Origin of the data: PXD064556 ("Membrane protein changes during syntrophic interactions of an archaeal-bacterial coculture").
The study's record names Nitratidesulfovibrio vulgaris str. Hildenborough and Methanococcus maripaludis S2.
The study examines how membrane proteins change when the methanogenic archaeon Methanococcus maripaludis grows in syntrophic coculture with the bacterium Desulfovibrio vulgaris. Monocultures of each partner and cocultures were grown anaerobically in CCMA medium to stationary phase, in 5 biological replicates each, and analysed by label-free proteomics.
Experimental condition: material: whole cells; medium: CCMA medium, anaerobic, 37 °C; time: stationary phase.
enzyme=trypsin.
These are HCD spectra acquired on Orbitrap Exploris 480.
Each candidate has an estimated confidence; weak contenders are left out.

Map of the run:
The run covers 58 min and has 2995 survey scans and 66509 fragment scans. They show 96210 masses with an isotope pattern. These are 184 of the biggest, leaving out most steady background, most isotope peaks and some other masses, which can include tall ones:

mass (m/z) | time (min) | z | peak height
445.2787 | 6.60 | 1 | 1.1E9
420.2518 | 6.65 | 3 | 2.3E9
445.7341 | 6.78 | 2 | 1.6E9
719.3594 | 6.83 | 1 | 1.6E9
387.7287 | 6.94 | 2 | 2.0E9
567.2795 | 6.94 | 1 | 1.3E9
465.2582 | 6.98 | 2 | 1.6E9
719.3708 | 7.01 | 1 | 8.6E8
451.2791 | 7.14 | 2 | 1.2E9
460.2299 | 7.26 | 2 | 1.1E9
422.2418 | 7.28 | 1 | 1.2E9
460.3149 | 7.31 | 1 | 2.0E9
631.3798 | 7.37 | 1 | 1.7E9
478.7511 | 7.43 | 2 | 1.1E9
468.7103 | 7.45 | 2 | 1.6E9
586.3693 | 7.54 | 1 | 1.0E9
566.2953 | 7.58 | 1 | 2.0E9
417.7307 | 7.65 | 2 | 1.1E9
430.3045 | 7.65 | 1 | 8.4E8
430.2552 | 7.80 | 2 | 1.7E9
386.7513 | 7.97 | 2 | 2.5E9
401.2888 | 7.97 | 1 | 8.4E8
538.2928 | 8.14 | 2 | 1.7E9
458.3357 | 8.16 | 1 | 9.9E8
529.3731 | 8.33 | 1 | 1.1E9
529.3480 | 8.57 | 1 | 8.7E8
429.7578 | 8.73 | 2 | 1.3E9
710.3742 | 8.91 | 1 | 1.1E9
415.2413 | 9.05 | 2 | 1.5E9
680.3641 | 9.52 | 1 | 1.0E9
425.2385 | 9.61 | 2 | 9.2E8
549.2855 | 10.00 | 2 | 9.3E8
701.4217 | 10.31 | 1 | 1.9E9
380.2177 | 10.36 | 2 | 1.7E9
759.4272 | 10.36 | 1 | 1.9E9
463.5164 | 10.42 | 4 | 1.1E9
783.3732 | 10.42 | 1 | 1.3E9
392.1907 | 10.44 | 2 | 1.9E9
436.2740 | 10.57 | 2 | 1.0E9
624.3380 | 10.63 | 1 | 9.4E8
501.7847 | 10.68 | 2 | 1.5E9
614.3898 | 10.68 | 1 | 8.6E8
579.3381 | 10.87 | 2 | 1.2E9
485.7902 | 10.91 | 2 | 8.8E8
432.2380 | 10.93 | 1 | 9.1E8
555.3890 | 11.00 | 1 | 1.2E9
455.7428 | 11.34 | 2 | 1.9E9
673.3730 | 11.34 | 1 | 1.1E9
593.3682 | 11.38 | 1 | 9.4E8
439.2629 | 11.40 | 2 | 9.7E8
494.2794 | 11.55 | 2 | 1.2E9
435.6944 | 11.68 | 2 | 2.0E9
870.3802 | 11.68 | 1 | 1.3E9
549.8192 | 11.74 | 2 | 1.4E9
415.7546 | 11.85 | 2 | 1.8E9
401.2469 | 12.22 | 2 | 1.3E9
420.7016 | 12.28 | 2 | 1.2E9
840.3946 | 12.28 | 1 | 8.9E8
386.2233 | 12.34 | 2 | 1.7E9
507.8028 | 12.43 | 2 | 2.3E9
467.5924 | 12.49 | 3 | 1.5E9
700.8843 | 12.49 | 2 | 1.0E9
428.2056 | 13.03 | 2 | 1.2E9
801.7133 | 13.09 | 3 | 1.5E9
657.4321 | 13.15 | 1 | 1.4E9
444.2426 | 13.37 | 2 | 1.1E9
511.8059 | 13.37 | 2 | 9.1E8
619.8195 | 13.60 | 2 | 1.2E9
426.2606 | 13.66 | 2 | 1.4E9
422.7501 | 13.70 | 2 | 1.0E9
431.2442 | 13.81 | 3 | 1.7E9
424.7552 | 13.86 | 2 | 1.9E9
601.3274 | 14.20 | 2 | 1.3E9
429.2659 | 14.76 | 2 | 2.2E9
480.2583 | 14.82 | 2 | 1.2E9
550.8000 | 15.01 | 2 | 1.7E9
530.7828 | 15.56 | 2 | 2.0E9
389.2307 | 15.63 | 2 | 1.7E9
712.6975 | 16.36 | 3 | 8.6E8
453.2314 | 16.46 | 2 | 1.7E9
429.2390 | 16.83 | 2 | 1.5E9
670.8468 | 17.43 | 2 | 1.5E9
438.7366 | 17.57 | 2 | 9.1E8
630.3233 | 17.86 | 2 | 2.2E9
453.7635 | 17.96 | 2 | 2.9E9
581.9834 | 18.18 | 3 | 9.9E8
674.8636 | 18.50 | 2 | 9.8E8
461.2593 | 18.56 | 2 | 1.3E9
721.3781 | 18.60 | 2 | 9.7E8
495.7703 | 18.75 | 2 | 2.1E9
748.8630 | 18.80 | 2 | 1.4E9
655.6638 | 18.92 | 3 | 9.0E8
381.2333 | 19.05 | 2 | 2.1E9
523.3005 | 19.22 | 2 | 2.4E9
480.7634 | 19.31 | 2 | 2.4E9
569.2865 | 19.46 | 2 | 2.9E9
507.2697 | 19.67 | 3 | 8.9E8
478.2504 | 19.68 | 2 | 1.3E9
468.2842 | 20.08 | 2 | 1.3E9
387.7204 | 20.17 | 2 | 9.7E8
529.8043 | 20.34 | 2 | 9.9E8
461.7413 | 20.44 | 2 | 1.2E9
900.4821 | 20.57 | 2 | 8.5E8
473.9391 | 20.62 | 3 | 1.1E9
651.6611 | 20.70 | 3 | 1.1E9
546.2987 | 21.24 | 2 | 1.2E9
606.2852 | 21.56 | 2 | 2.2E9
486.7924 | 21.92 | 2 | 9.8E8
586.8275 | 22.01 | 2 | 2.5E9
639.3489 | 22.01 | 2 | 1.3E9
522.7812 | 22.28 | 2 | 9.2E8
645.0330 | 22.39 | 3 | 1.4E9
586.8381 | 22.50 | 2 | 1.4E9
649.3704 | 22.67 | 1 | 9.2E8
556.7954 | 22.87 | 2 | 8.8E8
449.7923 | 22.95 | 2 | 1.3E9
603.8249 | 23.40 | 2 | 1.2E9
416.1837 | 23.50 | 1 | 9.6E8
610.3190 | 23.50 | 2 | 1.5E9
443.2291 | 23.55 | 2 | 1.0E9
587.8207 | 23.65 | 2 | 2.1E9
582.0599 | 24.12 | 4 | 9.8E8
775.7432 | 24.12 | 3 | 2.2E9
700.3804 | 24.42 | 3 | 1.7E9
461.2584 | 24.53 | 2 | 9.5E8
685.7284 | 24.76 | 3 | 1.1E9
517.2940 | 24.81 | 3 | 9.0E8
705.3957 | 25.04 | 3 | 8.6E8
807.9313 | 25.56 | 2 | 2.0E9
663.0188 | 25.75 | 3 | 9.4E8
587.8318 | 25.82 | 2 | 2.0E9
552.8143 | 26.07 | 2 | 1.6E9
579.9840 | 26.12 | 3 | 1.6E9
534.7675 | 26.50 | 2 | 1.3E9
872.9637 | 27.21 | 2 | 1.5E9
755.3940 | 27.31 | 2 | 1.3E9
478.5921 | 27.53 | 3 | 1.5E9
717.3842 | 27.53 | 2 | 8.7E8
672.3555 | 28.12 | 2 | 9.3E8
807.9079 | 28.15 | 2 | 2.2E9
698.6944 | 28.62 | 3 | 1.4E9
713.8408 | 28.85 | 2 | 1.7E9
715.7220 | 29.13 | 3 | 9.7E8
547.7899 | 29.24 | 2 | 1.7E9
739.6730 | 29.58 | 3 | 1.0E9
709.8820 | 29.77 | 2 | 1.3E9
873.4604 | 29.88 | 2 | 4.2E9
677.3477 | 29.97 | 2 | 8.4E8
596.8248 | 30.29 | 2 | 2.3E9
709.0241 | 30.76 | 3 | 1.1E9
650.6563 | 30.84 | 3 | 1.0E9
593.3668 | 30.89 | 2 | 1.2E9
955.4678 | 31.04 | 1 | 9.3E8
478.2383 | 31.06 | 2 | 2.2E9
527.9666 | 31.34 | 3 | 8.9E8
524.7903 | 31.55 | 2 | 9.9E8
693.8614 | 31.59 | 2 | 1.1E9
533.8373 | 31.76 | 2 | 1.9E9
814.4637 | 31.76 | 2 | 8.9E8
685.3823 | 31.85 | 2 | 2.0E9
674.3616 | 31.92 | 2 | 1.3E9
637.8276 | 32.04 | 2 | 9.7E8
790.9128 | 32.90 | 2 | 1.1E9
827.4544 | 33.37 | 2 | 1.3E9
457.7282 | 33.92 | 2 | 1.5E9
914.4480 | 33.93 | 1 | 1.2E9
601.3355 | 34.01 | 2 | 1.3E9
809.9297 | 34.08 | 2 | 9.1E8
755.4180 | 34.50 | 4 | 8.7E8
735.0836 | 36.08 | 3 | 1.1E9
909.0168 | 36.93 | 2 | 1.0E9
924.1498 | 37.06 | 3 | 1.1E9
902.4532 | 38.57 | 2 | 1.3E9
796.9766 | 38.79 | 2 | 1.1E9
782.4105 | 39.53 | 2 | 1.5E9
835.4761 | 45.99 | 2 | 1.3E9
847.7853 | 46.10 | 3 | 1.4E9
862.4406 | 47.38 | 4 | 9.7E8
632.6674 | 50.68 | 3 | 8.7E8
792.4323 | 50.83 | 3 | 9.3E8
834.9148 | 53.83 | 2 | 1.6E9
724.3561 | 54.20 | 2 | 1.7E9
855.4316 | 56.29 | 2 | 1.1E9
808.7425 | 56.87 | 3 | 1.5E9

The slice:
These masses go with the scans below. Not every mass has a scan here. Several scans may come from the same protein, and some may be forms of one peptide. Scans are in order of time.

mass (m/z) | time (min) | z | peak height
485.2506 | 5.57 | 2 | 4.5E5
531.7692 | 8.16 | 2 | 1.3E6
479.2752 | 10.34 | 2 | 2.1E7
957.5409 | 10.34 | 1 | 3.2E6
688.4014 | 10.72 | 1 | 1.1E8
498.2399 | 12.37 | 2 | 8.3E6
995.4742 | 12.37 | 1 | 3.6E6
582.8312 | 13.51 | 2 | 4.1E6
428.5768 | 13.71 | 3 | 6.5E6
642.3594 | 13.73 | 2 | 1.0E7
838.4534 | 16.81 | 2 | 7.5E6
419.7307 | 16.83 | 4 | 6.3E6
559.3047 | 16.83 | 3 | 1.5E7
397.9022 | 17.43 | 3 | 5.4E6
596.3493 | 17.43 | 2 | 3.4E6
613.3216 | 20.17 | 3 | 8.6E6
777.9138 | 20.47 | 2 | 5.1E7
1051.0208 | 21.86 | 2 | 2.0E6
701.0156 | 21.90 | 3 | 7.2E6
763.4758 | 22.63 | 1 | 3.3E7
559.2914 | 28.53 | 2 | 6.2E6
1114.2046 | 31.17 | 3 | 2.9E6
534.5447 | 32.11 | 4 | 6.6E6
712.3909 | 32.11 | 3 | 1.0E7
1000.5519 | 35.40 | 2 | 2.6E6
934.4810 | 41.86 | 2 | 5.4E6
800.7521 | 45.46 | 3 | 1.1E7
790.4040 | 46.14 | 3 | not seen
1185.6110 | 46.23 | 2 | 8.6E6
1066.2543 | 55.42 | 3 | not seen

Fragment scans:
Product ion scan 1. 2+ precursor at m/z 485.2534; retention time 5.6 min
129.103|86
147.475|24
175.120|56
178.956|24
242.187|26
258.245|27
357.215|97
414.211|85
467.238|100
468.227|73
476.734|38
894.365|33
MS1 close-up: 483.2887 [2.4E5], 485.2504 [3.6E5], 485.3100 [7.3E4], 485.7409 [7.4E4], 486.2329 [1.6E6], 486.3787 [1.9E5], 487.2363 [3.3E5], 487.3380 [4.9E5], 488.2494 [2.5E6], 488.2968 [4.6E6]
Peptide: IKHDWDR
Reliability: about even, 40%
Not ruled out: none
What each peak is: 175.120 -> y1, 242.187 -> b2, 476.734 -> parent-NH3++

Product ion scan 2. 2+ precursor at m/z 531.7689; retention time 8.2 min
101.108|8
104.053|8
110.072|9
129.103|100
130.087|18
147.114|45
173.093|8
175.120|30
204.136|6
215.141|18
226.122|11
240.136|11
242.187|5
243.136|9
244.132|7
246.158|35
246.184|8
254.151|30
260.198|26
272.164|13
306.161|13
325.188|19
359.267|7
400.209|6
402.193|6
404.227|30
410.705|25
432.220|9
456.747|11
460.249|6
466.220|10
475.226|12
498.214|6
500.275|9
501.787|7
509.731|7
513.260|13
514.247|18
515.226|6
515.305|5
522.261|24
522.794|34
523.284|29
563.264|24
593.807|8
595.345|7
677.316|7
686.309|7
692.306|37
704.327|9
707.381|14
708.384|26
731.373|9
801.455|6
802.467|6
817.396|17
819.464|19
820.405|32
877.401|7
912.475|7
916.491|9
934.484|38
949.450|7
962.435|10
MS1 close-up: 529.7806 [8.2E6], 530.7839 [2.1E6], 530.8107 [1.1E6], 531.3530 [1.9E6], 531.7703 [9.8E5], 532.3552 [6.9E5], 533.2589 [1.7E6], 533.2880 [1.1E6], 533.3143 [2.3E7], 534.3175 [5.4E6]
Peptide: LEKEMADAR
Reliability: almost certain, 99%
Not ruled out: none
What each peak is: 101.108 -> imm(K), 104.053 -> imm(M), 175.120 -> y1, 215.141 -> a2, 243.136 -> b2, 246.158 -> y2, 402.193 -> y7-NH3++, 410.705 -> y7++, 432.220 -> y4, 466.220 -> y8-H2O++, 475.226 -> y8++, 500.275 -> b4, 563.264 -> y5, 692.306 -> y6, 820.405 -> y7, 949.450 -> y8

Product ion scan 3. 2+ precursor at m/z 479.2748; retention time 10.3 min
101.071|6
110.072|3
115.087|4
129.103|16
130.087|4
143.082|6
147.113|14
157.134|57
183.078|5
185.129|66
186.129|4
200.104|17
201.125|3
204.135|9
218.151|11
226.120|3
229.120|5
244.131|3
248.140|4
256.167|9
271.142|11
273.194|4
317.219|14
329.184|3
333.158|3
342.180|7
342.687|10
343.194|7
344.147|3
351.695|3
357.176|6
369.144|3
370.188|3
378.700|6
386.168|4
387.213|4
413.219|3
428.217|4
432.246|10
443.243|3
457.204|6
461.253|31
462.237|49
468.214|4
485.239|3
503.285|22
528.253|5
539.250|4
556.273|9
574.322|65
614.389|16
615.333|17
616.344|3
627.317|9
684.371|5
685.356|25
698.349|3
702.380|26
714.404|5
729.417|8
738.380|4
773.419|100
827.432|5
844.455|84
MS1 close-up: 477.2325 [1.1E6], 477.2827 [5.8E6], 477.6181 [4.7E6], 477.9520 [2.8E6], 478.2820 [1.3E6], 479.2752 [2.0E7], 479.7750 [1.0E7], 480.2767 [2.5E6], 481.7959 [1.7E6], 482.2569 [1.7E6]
Peptide: IAAQAADVAK
Reliability: almost certain, 99%
Not ruled out: none
What each peak is: 101.071 -> imm(Q), 115.087 -> int AA-CO, 129.103 -> y1-H2O, 130.087 -> y1-NH3, 143.082 -> int AA, 147.113 -> y1, 157.134 -> a2, 185.129 -> b2, 200.104 -> int AQ, 201.125 -> y2-NH3, 218.151 -> y2, 256.167 -> b3, 271.142 -> int AAQ, 317.219 -> y3, 342.180 -> int AAQA, 342.687 -> y7-H2O++, 351.695 -> y7++, 357.176 -> int AADV, 378.700 -> y8-NH3++, 386.168 -> int QAAD, 387.213 -> y8++, 432.246 -> y4, 503.285 -> y5, 574.322 -> y6, 684.371 -> y7-H2O, 685.356 -> y7-NH3, 702.380 -> y7, 773.419 -> y8, 827.432 -> y9-NH3, 844.455 -> y9

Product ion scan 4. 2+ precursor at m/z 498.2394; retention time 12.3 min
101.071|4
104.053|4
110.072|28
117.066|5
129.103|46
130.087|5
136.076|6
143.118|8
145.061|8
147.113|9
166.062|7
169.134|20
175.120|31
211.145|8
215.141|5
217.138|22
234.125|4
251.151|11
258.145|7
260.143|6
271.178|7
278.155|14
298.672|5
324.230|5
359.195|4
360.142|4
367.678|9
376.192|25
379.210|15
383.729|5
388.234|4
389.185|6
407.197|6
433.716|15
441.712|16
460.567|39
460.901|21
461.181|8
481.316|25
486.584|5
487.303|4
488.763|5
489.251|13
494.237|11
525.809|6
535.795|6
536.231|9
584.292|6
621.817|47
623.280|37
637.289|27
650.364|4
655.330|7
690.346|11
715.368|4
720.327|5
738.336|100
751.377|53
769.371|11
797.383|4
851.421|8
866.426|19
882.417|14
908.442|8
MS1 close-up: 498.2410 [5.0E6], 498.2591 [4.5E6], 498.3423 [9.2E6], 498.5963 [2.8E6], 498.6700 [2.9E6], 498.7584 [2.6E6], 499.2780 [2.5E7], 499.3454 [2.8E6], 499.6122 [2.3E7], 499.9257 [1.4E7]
Peptide: SGITTEEMK
Reliability: highly likely, 90%
Not ruled out: none
What each peak is: 104.053 -> imm(M), 117.066 -> a2, 129.103 -> y1-H2O, 130.087 -> y1-NH3, 145.061 -> b2, 147.113 -> y1, 258.145 -> b3, 260.143 -> y2-H2O, 278.155 -> y2, 359.195 -> b4, 360.142 -> int TEE, 389.185 -> y3-H2O, 407.197 -> y3, 637.289 -> y5, 720.327 -> y6-H2O, 738.336 -> y6, 851.421 -> y7, 908.442 -> y8

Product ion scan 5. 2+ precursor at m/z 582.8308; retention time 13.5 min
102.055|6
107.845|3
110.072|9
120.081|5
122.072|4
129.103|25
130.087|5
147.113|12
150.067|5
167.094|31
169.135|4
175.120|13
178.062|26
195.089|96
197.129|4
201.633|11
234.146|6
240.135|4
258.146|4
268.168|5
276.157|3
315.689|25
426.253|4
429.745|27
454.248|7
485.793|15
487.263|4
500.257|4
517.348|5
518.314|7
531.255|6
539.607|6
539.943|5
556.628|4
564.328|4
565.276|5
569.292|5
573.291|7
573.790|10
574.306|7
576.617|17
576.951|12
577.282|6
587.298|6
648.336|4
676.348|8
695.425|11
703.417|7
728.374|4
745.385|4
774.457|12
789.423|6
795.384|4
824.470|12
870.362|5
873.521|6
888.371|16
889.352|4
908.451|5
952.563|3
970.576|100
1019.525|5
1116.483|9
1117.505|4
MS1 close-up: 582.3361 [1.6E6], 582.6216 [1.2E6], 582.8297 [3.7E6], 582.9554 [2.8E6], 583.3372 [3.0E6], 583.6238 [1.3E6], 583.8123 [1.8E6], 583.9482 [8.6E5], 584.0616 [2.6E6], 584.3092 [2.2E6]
Peptide: GHPVAWKLEK
Reliability: almost certain, 99%
Not ruled out: none
What each peak is: 102.055 -> imm(E), 110.072 -> imm(H), 129.103 -> y1-H2O, 130.087 -> y1-NH3, 147.113 -> y1, 167.094 -> a2, 169.135 -> int PV-CO, 195.089 -> b2, 197.129 -> int PV, 258.146 -> y2-H2O, 268.168 -> int PVA, 276.157 -> y2, 454.248 -> int PVAW, 485.793 -> y8++, 695.425 -> int PVAWKL, 703.417 -> y5, 774.457 -> y6, 873.521 -> y7, 952.563 -> y8-H2O, 970.576 -> y8

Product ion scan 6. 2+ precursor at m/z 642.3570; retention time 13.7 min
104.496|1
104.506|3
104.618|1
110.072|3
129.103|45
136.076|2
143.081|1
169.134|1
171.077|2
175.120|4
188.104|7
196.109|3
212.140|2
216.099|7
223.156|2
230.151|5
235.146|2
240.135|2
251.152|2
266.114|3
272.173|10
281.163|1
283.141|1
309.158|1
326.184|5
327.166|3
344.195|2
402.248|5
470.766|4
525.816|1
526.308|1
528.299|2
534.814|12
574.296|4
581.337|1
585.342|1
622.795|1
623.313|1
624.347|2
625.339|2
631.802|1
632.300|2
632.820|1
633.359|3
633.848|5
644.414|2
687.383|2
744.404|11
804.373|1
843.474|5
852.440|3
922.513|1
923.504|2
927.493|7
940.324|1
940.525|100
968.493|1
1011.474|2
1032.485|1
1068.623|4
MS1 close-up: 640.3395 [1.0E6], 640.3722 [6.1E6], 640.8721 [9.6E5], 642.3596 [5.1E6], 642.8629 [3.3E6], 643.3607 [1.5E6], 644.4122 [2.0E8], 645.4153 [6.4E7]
Peptide: NTKPVGIGDNLR
Reliability: highly likely, 90%
Not ruled out: none
What each peak is: 175.120 -> y1, 188.104 -> a2, 212.140 -> int TK-H2O, 216.099 -> b2, 230.151 -> int TK, 326.184 -> b3-H2O, 327.166 -> b3-NH3, 344.195 -> b3, 402.248 -> y3, 470.766 -> y9++, 534.814 -> y10++, 574.296 -> y5, 585.342 -> y11++, 633.359 -> parent-H2O++, 633.848 -> parent-NH3++, 687.383 -> y6, 744.404 -> y7, 843.474 -> y8, 922.513 -> y9-H2O, 923.504 -> y9-NH3, 940.525 -> y9, 1068.623 -> y10

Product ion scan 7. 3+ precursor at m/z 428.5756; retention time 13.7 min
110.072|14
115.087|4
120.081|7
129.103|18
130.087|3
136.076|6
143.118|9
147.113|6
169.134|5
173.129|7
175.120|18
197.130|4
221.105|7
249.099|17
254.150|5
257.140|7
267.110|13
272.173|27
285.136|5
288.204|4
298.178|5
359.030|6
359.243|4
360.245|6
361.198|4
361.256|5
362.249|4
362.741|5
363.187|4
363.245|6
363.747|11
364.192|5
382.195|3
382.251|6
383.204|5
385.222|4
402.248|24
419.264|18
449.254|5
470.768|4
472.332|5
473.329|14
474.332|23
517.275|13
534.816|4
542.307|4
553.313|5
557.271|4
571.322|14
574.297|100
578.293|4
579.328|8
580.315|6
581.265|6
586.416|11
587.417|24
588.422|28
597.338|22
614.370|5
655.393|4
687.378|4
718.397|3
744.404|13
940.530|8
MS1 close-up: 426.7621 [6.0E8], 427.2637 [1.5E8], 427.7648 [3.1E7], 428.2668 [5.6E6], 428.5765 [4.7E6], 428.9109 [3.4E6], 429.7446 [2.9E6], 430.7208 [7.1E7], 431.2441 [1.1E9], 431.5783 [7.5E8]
The same neutral mass as scan 6, in a different charge state and at about the same time. Shared peaks include that scan's y1, y3, y5, y6, y7, y9, y9++ and y10++.
Peptide: NTKPVGIGDNLR
Reliability: almost certain, 99%
Not ruled out: none
What each peak is: 175.120 -> y1, 254.150 -> int PVG, 288.204 -> y2, 364.192 -> y7-NH3++, 385.222 -> y3-NH3, 402.248 -> y3, 470.768 -> y9++, 517.275 -> y4, 534.816 -> y10++, 557.271 -> y5-NH3, 574.297 -> y5, 579.328 -> b6-H2O, 580.315 -> b6-NH3, 597.338 -> b6, 687.378 -> y6, 744.404 -> y7, 940.530 -> y9

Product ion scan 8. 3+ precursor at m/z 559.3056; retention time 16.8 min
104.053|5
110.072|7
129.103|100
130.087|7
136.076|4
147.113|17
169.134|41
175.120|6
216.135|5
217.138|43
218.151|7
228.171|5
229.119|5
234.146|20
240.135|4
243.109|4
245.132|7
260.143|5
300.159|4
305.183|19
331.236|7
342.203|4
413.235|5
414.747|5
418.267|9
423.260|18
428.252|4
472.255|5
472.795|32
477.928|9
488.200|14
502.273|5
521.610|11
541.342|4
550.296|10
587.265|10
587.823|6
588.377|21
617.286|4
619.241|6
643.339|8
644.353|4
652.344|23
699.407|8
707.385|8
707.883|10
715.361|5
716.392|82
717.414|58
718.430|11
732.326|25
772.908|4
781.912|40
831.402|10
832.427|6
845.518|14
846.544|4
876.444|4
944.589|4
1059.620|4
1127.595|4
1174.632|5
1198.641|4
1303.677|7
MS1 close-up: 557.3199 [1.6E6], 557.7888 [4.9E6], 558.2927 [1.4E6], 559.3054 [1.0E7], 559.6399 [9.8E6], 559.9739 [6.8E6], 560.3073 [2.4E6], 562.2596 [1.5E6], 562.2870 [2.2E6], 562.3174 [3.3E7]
Peptide: LMKEDDVKEGLIASK
Reliability: almost certain, 99%
Not ruled out: none
What each peak is: 104.053 -> imm(M), 129.103 -> y1-H2O, 130.087 -> y1-NH3, 147.113 -> y1, 216.135 -> y2-H2O, 217.138 -> a2, 228.171 -> int VK, 234.146 -> y2, 245.132 -> b2, 260.143 -> int MK, 300.159 -> int EGL, 305.183 -> y3, 414.747 -> y8-NH3++, 418.267 -> y4, 423.260 -> y8++, 428.252 -> int KEGL, 472.795 -> y9++, 477.928 -> y13+++, 488.200 -> int KEDD, 502.273 -> b4, 521.610 -> y14+++, 587.823 -> y11++, 588.377 -> y6, 643.339 -> y12-H2O++, 652.344 -> y12++, 699.407 -> y7-H2O, 707.385 -> y13-H2O++, 707.883 -> y13-NH3++, 716.392 -> y13++, 717.414 -> y7, 732.326 -> b6, 772.908 -> y14-H2O++, 781.912 -> y14++, 831.402 -> b7, 845.518 -> y8, 944.589 -> y9, 1059.620 -> y10, 1174.632 -> y11, 1303.677 -> y12

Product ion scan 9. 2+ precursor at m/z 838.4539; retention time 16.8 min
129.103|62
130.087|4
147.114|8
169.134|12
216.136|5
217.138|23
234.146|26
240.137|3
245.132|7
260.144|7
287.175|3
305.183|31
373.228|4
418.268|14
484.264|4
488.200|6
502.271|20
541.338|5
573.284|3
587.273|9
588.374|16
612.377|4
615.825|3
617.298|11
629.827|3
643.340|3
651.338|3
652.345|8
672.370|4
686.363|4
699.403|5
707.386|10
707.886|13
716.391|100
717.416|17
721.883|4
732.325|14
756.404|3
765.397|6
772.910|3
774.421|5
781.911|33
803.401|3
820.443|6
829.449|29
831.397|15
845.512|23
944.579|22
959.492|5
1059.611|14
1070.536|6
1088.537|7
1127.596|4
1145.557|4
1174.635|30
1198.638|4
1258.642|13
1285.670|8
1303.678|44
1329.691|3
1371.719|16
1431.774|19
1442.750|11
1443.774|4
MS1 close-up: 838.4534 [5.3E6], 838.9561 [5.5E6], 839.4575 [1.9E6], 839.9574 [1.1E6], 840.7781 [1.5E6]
Same neutral mass as scan 8, at another charge and at about the same time. The peaks in common include that scan's y8, y9, y10, y11, y12, y12++, y13++ and y14++.
Peptide: LMKEDDVKEGLIASK
Reliability: almost certain, 99%
Not ruled out: none
What each peak is: 129.103 -> y1-H2O, 130.087 -> y1-NH3, 147.114 -> y1, 216.136 -> y2-H2O, 217.138 -> a2, 234.146 -> y2, 245.132 -> b2, 260.144 -> int MK, 287.175 -> y3-H2O, 305.183 -> y3, 373.228 -> b3, 418.268 -> y4, 484.264 -> b4-H2O, 488.200 -> int KEDD, 502.271 -> b4, 573.284 -> b10++, 588.374 -> y6, 617.298 -> b5, 629.827 -> b11++, 643.340 -> y12-H2O++, 652.345 -> y12++, 686.363 -> b12++, 699.403 -> y7-H2O, 707.386 -> y13-H2O++, 707.886 -> y13-H2O++ isotope, 716.391 -> y13++, 717.416 -> y7, 721.883 -> b13++, 732.325 -> b6, 765.397 -> b14++, 772.910 -> y14-H2O++, 781.911 -> y14++, 803.401 -> a7, 829.449 -> parent-H2O++, 831.397 -> b7, 845.512 -> y8, 944.579 -> y9, 959.492 -> b8, 1059.611 -> y10, 1088.537 -> b9, 1145.557 -> b10, 1174.635 -> y11, 1258.642 -> b11, 1285.670 -> y12-H2O, 1303.678 -> y12, 1371.719 -> b12, 1431.774 -> y13, 1442.750 -> b13

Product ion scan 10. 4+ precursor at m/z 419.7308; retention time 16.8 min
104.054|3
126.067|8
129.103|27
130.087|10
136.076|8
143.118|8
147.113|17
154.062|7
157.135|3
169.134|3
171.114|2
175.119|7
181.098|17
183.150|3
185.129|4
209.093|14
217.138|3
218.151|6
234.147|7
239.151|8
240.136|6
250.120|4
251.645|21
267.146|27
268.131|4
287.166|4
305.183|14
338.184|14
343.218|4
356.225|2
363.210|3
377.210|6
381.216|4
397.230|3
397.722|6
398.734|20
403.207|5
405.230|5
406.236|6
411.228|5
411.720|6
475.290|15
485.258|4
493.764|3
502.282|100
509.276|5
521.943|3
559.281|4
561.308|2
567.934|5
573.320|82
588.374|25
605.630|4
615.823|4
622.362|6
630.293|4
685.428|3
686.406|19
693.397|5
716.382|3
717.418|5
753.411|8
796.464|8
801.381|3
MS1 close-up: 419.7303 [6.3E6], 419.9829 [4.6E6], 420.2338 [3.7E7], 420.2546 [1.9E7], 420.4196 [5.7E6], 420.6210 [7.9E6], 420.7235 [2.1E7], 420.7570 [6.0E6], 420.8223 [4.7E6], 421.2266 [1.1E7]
Same neutral mass as scan 9, in a different charge state and at about the same time. Shared peaks include that scan's y1, y2, y3, y6 and y7.
Peptide: LMKEDDVKEGLIASK
Reliability: highly likely, 90%
Not ruled out: none
What each peak is: 104.054 -> imm(M), 129.103 -> y1-H2O, 130.087 -> y1-NH3, 147.113 -> y1, 217.138 -> a2, 234.147 -> y2, 305.183 -> y3, 588.374 -> y6, 717.418 -> y7

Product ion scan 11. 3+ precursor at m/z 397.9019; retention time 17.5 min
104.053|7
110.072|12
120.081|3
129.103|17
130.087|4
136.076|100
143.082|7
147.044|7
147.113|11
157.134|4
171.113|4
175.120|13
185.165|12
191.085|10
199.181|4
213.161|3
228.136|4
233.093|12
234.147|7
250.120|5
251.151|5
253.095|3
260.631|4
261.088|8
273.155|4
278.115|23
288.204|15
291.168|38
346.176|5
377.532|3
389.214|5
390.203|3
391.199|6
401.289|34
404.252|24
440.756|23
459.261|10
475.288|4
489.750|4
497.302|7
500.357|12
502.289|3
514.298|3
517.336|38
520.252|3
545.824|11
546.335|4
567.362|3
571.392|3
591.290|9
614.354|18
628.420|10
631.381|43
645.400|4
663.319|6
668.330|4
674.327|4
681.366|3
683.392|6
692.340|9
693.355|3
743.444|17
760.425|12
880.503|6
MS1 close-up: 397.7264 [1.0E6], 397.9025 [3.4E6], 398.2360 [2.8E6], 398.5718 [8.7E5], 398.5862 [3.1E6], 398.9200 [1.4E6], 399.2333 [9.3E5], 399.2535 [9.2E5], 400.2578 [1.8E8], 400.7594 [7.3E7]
Peptide: TPLHDGAVIIR
Reliability: almost certain, 99%
Not ruled out: none
What each peak is: 110.072 -> imm(H), 171.113 -> a2, 175.120 -> y1, 228.136 -> int GAV, 288.204 -> y2, 401.289 -> y3, 440.756 -> y8++, 497.302 -> y9++, 500.357 -> y4, 520.252 -> int PLHDG, 545.824 -> y10++, 571.392 -> y5, 591.290 -> int PLHDGA, 628.420 -> y6, 674.327 -> b7-H2O, 692.340 -> b7, 743.444 -> y7, 880.503 -> y8
Looks chimeric with: YNLIGSK/2 at m/z 397.73, with 147.113 -> y1, 234.147 -> y2, 278.115 -> b2, 291.168 -> y3, 391.199 -> b3, 404.252 -> y4, 517.336 -> y5, 631.381 -> y6

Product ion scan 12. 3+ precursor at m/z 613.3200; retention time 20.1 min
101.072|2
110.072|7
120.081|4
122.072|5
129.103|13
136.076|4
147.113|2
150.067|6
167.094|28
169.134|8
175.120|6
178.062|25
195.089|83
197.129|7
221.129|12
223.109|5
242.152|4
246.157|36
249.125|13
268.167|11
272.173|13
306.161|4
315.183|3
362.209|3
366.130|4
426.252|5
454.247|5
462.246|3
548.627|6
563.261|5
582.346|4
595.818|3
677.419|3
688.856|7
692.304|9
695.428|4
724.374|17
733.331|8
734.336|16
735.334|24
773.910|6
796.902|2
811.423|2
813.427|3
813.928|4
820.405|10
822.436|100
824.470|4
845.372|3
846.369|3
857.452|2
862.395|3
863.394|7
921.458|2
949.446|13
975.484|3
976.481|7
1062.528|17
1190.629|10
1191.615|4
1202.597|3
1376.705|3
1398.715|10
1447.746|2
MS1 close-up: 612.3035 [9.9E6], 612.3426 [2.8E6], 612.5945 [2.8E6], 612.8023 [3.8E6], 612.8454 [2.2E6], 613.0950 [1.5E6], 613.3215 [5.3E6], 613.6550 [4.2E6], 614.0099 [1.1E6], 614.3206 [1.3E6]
Against scan 5, the neutral mass is about 673.29 Da heavier. The peaks in common include that scan's b2. Shifted by that mass, divided by the ion's charge: that scan's y1 to 820.405 (y7 here), y2 to 949.446 (y8 here), y5 to 1376.705 (y11 here), y6 to 1447.746 (y12 here), y8++ to 822.436 (y14++ here).
Peptide: GHPVAWKLEKEMADAR
Reliability: almost certain, 99%
Not ruled out: none
What each peak is: 110.072 -> imm(H), 167.094 -> a2, 169.134 -> int PV-CO, 175.120 -> y1, 195.089 -> b2, 197.129 -> int PV, 246.157 -> y2, 268.167 -> int PVA, 315.183 -> int WK, 454.247 -> int PVAW, 462.246 -> b5, 548.627 -> y14+++, 563.261 -> y5, 582.346 -> int PVAWK, 595.818 -> y10++, 688.856 -> y11++, 692.304 -> y6, 695.428 -> int PVAWKL, 724.374 -> y12++, 773.910 -> y13++, 796.902 -> b14++, 813.427 -> y14-H2O++, 813.928 -> y14-NH3++, 820.405 -> y7, 822.436 -> y14++, 949.446 -> y8, 1062.528 -> y9, 1190.629 -> y10, 1376.705 -> y11, 1447.746 -> y12

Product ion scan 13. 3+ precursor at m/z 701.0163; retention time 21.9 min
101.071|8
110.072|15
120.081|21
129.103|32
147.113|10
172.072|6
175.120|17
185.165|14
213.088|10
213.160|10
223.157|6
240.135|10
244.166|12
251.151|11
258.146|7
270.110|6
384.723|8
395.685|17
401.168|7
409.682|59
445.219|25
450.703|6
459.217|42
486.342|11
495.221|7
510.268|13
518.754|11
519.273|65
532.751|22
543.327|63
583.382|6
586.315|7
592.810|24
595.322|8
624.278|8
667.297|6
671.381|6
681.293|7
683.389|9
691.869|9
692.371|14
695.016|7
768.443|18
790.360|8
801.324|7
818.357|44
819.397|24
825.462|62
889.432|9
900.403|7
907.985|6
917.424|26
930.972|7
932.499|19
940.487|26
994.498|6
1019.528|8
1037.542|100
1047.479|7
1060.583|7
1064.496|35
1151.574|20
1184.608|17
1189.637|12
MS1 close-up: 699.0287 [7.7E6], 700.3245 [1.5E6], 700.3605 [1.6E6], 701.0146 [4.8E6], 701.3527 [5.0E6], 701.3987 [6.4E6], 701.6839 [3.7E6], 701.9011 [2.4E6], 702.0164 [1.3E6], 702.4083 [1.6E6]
Peptide: NGDSHLGHVFPDGPQPTGLR
Reliability: almost certain, 99%
Not ruled out: none
What each peak is: 101.071 -> imm(Q), 110.072 -> imm(H), 120.081 -> imm(F), 172.072 -> b2, 175.120 -> y1, 213.088 -> int PD, 223.157 -> int HL-CO, 251.151 -> int HL, 270.110 -> int PDG, 384.723 -> y7++, 401.168 -> b8-NH3++, 409.682 -> b8++, 450.703 -> b9-NH3++, 459.217 -> b9++, 495.221 -> int PDGPQ, 510.268 -> y10-H2O++, 519.273 -> y10++, 532.751 -> b10++, 543.327 -> y5, 592.810 -> y11++, 624.278 -> b6, 667.297 -> b13++, 671.381 -> y6, 681.293 -> b7, 695.016 -> parent-H2O+++, 768.443 -> y7, 790.360 -> a8, 801.324 -> b8-NH3, 818.357 -> b8, 825.462 -> y8, 889.432 -> a9, 900.403 -> b9-NH3, 917.424 -> b9, 940.487 -> y9, 1019.528 -> y10-H2O, 1037.542 -> y10, 1047.479 -> b10-NH3, 1064.496 -> b10, 1184.608 -> y11

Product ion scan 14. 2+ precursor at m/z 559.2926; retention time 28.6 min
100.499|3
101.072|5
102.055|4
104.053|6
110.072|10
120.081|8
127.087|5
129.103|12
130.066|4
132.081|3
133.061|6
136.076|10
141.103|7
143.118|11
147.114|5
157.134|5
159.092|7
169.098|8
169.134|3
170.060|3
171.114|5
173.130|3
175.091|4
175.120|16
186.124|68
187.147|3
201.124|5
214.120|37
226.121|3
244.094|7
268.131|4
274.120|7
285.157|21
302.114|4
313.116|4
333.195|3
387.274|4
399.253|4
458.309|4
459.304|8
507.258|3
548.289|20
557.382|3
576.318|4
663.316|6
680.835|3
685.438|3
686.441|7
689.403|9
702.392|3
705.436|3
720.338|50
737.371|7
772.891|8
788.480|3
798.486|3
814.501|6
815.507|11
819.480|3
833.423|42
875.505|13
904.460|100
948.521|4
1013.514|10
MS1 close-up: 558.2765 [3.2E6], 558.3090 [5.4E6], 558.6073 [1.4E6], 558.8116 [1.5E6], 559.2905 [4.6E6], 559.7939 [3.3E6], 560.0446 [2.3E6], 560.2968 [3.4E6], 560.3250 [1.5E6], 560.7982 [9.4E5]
Peptide: NVALGDMLER
Reliability: almost certain, 99%
Not ruled out: none
What each peak is: 102.055 -> imm(E), 104.053 -> imm(M), 143.118 -> int VA-CO, 171.114 -> int VA, 175.120 -> y1, 186.124 -> a2, 214.120 -> b2, 268.131 -> b3-NH3, 285.157 -> b3, 548.289 -> y4, 663.316 -> y5, 720.338 -> y6, 833.423 -> y7, 904.460 -> y8
Looks chimeric with: DWQQVAVIR/2 at m/z 557.81, with 302.114 -> b2, 387.274 -> y3, 458.309 -> y4, 557.382 -> y5, 685.438 -> y6

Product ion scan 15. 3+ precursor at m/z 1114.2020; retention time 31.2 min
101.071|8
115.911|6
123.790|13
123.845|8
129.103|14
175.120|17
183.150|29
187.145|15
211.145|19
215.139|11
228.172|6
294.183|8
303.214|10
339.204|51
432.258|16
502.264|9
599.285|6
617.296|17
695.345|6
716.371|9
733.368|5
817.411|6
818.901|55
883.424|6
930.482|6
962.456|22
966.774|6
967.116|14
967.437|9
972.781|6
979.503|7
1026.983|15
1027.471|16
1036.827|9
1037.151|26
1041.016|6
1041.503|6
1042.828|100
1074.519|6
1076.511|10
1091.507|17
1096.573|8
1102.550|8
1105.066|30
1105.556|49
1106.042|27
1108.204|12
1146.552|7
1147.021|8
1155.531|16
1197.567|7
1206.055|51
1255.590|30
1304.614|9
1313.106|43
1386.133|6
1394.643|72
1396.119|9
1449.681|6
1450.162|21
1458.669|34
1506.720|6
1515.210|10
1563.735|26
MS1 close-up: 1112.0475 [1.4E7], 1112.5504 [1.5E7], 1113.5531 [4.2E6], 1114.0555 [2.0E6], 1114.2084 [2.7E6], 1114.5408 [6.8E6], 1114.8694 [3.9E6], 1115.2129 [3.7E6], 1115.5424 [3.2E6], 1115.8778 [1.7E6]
Peptide: LTPLQYDVTQEEGTEPPFRNEYWDEKR
Reliability: almost certain, 99%
Not ruled out: none
What each peak is: 101.071 -> imm(Q), 175.120 -> y1, 183.150 -> int PL-CO, 187.145 -> a2, 211.145 -> int PL, 215.139 -> b2, 294.183 -> b3-H2O, 303.214 -> y2, 339.204 -> int PLQ, 432.258 -> y3, 617.296 -> int PLQYD, 733.368 -> y5, 818.901 -> y12++, 883.424 -> y13++, 962.456 -> y15++, 1026.983 -> y16++, 1042.828 -> y25+++, 1076.511 -> y26+++, 1091.507 -> y17++, 1108.204 -> parent-H2O+++, 1147.021 -> y18-NH3++, 1155.531 -> y18++, 1206.055 -> y19++, 1255.590 -> y20++, 1304.614 -> b22++, 1313.106 -> y21++, 1386.133 -> y22-NH3++, 1394.643 -> y22++, 1450.162 -> y23-NH3++, 1458.669 -> y23++, 1515.210 -> y24++, 1563.735 -> y25++

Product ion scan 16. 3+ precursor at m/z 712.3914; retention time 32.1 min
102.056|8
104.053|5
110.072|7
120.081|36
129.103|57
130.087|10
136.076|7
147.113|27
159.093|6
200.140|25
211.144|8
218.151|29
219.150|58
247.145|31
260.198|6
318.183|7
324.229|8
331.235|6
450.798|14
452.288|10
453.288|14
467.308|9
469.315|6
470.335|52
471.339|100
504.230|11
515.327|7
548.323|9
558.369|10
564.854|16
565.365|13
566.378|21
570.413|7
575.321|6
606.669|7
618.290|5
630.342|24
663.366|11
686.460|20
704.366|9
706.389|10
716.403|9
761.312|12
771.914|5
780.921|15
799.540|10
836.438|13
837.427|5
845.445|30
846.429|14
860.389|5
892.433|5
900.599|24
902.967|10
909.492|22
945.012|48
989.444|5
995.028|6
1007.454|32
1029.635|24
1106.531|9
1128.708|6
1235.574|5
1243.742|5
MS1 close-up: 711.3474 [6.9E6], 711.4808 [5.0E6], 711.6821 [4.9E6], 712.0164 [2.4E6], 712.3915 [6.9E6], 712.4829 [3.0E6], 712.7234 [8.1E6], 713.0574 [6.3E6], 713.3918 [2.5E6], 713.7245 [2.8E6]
Peptide: FVAKEEGMDVETLKNLIAK
Reliability: almost certain, 99%
Not ruled out: none
What each peak is: 102.056 -> imm(E), 104.053 -> imm(M), 120.081 -> imm(F), 129.103 -> y1-H2O, 130.087 -> y1-NH3, 147.113 -> y1, 200.140 -> y2-H2O, 218.151 -> y2, 219.150 -> a2, 247.145 -> b2, 318.183 -> b3, 331.235 -> y3, 450.798 -> y8++, 469.315 -> int LKNL, 504.230 -> b9++, 515.327 -> y9++, 558.369 -> y5, 564.854 -> y10++, 575.321 -> b5, 606.669 -> y16+++, 618.290 -> b11++, 630.342 -> y17+++, 663.366 -> y18+++, 686.460 -> y6, 704.366 -> b6, 706.389 -> parent-H2O+++, 716.403 -> y13++, 771.914 -> y14-H2O++, 780.921 -> y14++, 799.540 -> y7, 836.438 -> y15-H2O++, 837.427 -> b15-H2O++, 845.445 -> y15++, 846.429 -> b15++, 892.433 -> b8, 900.599 -> y8, 902.967 -> b16++, 909.492 -> y16++, 945.012 -> y17++, 989.444 -> b9-H2O, 995.028 -> b18++, 1007.454 -> b9, 1029.635 -> y9, 1106.531 -> b10, 1128.708 -> y10, 1235.574 -> b11, 1243.742 -> y11

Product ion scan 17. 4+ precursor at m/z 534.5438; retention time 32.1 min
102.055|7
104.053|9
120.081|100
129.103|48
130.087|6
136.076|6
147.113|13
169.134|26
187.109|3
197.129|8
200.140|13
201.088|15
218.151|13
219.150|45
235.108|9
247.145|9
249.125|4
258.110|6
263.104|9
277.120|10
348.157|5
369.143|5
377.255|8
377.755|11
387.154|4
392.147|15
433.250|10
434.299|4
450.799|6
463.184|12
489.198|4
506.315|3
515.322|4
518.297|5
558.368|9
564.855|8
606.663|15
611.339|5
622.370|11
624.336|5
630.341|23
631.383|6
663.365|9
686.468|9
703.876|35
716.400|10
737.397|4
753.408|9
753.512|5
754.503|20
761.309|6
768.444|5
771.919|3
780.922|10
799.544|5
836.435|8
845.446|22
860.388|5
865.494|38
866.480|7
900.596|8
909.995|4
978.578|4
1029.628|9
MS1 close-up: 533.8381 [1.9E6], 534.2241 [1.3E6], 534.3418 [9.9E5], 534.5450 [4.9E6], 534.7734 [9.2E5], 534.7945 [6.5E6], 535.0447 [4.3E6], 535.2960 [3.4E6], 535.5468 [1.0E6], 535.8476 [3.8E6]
Same neutral mass as scan 16, at another charge and at about the same time. Recurring here: that scan's y9++, y10++, y13++, y14++, y15++, y16+++, y17+++ and y18+++.
Peptide: FVAKEEGMDVETLKNLIAK
Reliability: almost certain, 99%
Not ruled out: none
What each peak is: 102.055 -> imm(E), 104.053 -> imm(M), 120.081 -> imm(F), 129.103 -> y1-H2O, 130.087 -> y1-NH3, 147.113 -> y1, 200.140 -> y2-H2O, 218.151 -> y2, 219.150 -> a2, 247.145 -> b2, 450.799 -> y8++, 506.315 -> y9-H2O++, 515.322 -> y9++, 558.368 -> y5, 564.855 -> y10++, 606.663 -> y16+++, 622.370 -> y11++, 630.341 -> y17+++, 663.365 -> y18+++, 716.400 -> y13++, 771.919 -> y14-H2O++, 780.922 -> y14++, 799.544 -> y7, 836.435 -> y15-H2O++, 845.446 -> y15++, 900.596 -> y8, 1029.628 -> y9

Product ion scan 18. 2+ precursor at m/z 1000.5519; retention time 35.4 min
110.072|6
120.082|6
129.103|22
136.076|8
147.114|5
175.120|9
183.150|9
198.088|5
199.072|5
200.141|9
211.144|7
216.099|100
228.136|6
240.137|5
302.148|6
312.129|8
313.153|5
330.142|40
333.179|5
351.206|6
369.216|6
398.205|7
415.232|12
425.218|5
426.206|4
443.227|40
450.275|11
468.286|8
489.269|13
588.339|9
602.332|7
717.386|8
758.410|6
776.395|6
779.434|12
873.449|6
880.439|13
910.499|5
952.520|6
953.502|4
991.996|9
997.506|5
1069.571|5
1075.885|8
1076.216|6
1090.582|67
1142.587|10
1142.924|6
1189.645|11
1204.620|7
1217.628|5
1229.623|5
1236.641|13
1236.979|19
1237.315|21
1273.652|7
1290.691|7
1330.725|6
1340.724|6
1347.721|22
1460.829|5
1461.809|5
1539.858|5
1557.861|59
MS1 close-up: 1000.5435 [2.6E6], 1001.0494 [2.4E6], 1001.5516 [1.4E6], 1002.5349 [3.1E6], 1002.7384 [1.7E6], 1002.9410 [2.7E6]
Peptide: NTNLPIGTVPIYEVGVDAK
Reliability: highly likely, 90%
Not ruled out: none
What each peak is: 129.103 -> y1-H2O, 136.076 -> imm(Y), 147.114 -> y1, 183.150 -> int LP-CO, 198.088 -> b2-H2O, 199.072 -> b2-NH3, 200.141 -> y2-H2O, 211.144 -> int LP, 216.099 -> b2, 228.136 -> int NL, 302.148 -> a3, 312.129 -> b3-H2O, 330.142 -> b3, 333.179 -> y3, 369.216 -> int PIGT, 415.232 -> a4, 425.218 -> b4-H2O, 443.227 -> b4, 468.286 -> int PIGTV, 489.269 -> y5, 588.339 -> y6, 717.386 -> y7, 779.434 -> y15++, 880.439 -> y8, 910.499 -> b9, 1090.582 -> y10, 1189.645 -> y11, 1290.691 -> y12, 1347.721 -> y13, 1539.858 -> y15-H2O, 1557.861 -> y15

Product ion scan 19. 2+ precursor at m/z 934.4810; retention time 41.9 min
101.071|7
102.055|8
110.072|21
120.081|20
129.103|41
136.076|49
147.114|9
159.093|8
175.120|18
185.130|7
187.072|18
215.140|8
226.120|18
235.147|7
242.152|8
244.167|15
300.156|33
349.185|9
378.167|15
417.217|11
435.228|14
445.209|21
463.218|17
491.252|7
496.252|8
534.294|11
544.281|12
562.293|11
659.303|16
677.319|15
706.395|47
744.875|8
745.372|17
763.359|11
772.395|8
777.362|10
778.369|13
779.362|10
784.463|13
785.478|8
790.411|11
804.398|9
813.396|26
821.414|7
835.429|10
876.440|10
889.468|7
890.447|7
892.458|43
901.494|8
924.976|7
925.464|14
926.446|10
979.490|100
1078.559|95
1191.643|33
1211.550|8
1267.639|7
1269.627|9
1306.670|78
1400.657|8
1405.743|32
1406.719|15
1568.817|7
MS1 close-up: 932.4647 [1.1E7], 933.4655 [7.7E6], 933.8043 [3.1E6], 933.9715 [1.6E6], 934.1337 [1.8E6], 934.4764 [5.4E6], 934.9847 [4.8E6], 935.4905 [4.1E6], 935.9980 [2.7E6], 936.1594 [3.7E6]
Peptide: EGLYVDIVSGEPLFSSR
Reliability: almost certain, 99%
Not ruled out: none
What each peak is: 102.055 -> a1, 120.081 -> imm(F), 136.076 -> imm(Y), 175.120 -> y1, 187.072 -> b2, 300.156 -> b3, 349.185 -> y3, 378.167 -> int YVD, 435.228 -> a4, 445.209 -> b4-H2O, 463.218 -> b4, 491.252 -> int LYVD, 496.252 -> y4, 534.294 -> a5, 544.281 -> b5-H2O, 562.293 -> b5, 659.303 -> b6-H2O, 677.319 -> b6, 706.395 -> y6, 772.395 -> b7-H2O, 790.411 -> b7, 835.429 -> y7, 889.468 -> b8, 892.458 -> y8, 925.464 -> parent-H2O++, 979.490 -> y9, 1078.559 -> y10, 1191.643 -> y11, 1306.670 -> y12, 1405.743 -> y13, 1568.817 -> y14

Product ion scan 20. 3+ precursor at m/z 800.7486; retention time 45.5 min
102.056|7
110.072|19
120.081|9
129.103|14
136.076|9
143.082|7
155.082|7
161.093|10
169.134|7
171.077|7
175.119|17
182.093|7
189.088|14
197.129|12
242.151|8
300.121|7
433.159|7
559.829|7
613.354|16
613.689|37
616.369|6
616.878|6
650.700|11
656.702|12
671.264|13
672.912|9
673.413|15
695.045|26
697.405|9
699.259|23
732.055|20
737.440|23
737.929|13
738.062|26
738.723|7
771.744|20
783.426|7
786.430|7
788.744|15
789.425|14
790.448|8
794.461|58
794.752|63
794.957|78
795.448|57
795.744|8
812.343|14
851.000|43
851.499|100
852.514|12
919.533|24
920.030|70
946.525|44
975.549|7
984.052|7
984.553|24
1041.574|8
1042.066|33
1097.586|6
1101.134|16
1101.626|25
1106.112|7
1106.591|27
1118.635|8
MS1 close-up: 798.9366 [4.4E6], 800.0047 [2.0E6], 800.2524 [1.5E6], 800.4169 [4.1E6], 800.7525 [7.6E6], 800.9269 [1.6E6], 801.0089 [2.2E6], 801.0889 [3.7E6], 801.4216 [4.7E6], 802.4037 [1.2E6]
Peptide: STEDEHLN(deam)EIIGAALYLAQRR
Reliability: more likely than not, 75%
Not ruled out: STEDEHLNEIIGAALYLAQRR isolated at M+1 [less likely, 20%]
The 1 Da shift has two readings: isotope or deamidation.
What each peak is (first sequence): 102.056 -> imm(E), 110.072 -> imm(H), 136.076 -> imm(Y), 143.082 -> int AA, 161.093 -> a2, 171.077 -> b2-H2O, 175.119 -> y1, 189.088 -> b2, 242.151 -> int IGA, 300.121 -> b3-H2O, 433.159 -> b4, 559.829 -> y10++, 616.369 -> y11++, 671.264 -> a6, 672.912 -> y12++, 699.259 -> b6, 737.440 -> y13++, 786.430 -> y14-NH3++, 789.425 -> y6-NH3, 794.752 -> parent-H2O+++, 794.957 -> y14++, 812.343 -> b7, 851.499 -> y15++, 919.533 -> y7, 920.030 -> y16++, 975.549 -> y17-H2O++, 984.553 -> y17++, 1042.066 -> y18++, 1097.586 -> y19-H2O++, 1101.626 -> y10-NH3, 1106.591 -> y19++, 1118.635 -> y10

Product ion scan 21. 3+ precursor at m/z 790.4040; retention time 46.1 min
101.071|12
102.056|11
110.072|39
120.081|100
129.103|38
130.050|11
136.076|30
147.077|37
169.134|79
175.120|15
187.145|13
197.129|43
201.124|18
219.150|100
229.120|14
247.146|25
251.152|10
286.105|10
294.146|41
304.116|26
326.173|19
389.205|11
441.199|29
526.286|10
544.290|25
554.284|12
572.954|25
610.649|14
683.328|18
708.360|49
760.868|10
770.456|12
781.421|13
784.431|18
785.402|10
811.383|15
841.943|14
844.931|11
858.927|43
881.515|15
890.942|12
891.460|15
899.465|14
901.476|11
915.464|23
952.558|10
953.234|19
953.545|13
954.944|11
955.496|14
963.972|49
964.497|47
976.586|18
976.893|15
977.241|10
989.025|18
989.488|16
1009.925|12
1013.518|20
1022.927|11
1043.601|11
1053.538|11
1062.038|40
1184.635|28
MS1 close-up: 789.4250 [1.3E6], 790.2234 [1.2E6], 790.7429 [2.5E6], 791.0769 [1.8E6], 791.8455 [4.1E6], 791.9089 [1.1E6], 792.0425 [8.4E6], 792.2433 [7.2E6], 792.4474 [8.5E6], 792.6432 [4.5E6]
Peptide: FVPVEDLEQQGYGHLLHLFQ
Reliability: almost certain, 99%
Not ruled out: none
What each peak is: 101.071 -> imm(Q), 102.056 -> imm(E), 110.072 -> imm(H), 120.081 -> imm(F), 130.050 -> y1-NH3, 136.076 -> imm(Y), 147.077 -> y1, 169.134 -> int VP-CO, 197.129 -> int VP, 201.124 -> int VE-CO, 219.150 -> a2, 229.120 -> int VE, 247.146 -> b2, 251.152 -> int HL, 294.146 -> y2, 326.173 -> int PVE, 441.199 -> int PVED, 544.290 -> y4, 554.284 -> int PVEDL, 683.328 -> int PVEDLE, 708.360 -> y18+++, 770.456 -> y6, 785.402 -> y13++, 841.943 -> y14++, 890.942 -> y15-NH3++, 899.465 -> y15++, 963.972 -> y16++, 1013.518 -> y17++, 1053.538 -> y18-NH3++, 1062.038 -> y18++, 1184.635 -> y10

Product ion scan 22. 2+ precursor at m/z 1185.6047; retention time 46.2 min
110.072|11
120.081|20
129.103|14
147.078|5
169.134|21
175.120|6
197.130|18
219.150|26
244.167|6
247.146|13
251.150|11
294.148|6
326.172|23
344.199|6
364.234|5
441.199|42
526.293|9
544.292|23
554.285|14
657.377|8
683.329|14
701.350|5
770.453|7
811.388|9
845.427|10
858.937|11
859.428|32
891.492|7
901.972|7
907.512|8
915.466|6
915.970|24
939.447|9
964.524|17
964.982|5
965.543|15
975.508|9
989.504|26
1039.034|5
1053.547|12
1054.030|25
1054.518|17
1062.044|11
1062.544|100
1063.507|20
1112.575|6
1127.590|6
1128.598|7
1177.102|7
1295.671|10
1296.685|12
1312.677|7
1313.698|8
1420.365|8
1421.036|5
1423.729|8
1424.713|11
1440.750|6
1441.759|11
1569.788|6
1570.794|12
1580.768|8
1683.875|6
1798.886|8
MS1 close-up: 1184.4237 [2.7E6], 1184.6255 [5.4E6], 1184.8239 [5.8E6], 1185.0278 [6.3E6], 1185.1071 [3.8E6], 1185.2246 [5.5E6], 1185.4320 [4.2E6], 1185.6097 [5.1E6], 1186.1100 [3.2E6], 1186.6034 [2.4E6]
Relative to scan 21, this peptide measures about 1.00 Da heavier. Recurring here: scan 21's b2, y1, y2, y4 and y6. Moved by the same mass, divided by the ion's charge: that scan's y18++ to 1062.544.
Peptide: FVPVEDLEQ(deam)QGYGHLLHLFQ
Reliability: about even, 55%
Not ruled out: none
What each peak is: 110.072 -> imm(H), 120.081 -> imm(F), 147.078 -> y1, 169.134 -> int VP-CO, 197.130 -> int VP, 219.150 -> a2, 247.146 -> b2, 251.150 -> int HL, 294.148 -> y2, 326.172 -> int PVE, 344.199 -> b3, 364.234 -> int HLL, 441.199 -> int PVED, 544.292 -> y4, 554.285 -> int PVEDL, 657.377 -> y5, 683.329 -> int PVEDLE, 770.453 -> y6, 907.512 -> y7, 964.524 -> y8, 1039.034 -> b18++, 1053.547 -> y18-H2O++, 1054.030 -> y18-NH3++, 1062.544 -> y18++, 1112.575 -> b19++, 1127.590 -> y9, 1128.598 -> y9 isotope, 1177.102 -> parent-NH3++, 1295.671 -> y11-NH3, 1296.685 -> y11-NH3 isotope, 1312.677 -> y11, 1424.713 -> y12-NH3, 1441.759 -> y12, 1570.794 -> y13, 1683.875 -> y14, 1798.886 -> y15

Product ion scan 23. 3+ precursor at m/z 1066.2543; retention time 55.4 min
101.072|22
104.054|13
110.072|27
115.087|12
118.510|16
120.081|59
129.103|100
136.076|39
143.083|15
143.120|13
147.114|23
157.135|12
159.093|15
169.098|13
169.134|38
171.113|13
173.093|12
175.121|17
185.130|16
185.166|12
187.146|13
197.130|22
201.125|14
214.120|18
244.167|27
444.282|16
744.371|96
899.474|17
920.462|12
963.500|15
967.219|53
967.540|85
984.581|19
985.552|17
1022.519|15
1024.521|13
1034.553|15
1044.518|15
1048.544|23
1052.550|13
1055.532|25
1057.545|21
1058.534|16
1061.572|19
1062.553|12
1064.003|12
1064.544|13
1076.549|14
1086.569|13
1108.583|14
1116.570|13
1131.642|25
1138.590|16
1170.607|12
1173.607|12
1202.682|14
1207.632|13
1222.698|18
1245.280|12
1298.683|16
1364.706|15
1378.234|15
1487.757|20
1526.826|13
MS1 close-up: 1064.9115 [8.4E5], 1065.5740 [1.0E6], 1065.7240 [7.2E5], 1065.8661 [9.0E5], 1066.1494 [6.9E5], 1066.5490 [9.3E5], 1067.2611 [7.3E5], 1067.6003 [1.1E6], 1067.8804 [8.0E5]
Peptide: not identified

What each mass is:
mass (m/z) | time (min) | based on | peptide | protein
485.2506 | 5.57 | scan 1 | IKHDWDR (only a guess) | a variant or close relative of thiC, if the peptide is right
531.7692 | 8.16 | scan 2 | LEKEMADAR | thiC
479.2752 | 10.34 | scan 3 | IAAQAADVAK | thiC
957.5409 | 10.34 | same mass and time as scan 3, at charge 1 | IAAQAADVAK | thiC
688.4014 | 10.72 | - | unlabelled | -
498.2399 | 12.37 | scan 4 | SGITTEEMK | thiC
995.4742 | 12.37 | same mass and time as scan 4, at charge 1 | SGITTEEMK | thiC
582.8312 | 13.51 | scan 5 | GHPVAWKLEK | thiC
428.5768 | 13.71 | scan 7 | NTKPVGIGDNLR | thiC
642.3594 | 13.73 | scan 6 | NTKPVGIGDNLR | thiC
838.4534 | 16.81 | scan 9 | LMKEDDVKEGLIASK | thiC
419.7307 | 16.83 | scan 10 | LMKEDDVKEGLIASK | thiC
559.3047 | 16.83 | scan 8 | LMKEDDVKEGLIASK | thiC
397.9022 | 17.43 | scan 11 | TPLHDGAVIIR | dacA
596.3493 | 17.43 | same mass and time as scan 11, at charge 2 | TPLHDGAVIIR | dacA
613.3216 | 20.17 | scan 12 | GHPVAWKLEKEMADAR | thiC
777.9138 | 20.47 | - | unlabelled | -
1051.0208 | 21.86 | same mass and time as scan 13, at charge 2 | NGDSHLGHVFPDGPQPTGLR | msrB
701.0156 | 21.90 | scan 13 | NGDSHLGHVFPDGPQPTGLR | msrB
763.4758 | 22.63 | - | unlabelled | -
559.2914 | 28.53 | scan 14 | NVALGDMLER | dacA
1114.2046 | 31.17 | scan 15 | LTPLQYDVTQEEGTEPPFRNEYWDEKR | msrB
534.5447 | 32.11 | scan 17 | FVAKEEGMDVETLKNLIAK | thiC
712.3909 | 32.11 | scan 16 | FVAKEEGMDVETLKNLIAK | thiC
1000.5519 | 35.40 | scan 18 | NTNLPIGTVPIYEVGVDAK | thiC
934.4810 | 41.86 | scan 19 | EGLYVDIVSGEPLFSSR | msrB
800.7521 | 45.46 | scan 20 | STEDEHLN(deam)EIIGAALYLAQRR (uncertain) | dacA
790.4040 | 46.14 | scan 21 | FVPVEDLEQQGYGHLLHLFQ | msrB
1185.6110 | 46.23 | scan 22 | FVPVEDLEQ(deam)QGYGHLLHLFQ (uncertain) | msrB, if the peptide is right
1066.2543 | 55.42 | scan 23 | unlabelled | -

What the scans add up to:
- Scans 2, 3, 4, 5, 6, 7, 8, 9, 10, 12, 16, 17 and 18: 9 peptides of Phosphomethylpyrimidine synthase (thiC, P61428, Methanococcus maripaludis). These scans cover residues 9-36, 48-59, 112-130 and 335-375 of its 426 residues. Scan 1 may belong here too.
- Scans 11, 14 and 20: 3 peptides of Diadenylate cyclase (dacA, Q72CK3, Nitratidesulfovibrio vulgaris). These scans cover residues 101-121, 131-140 and 161-171 of its 248 residues.
- Scans 13, 15, 19 and 21: 4 peptides of Peptide methionine sulfoxide reductase MsrB (msrB, Q72EK2, Nitratidesulfovibrio vulgaris). These scans cover residues 12-55, 95-114 and 124-143 of its 143 residues. Scan 22 may belong here too.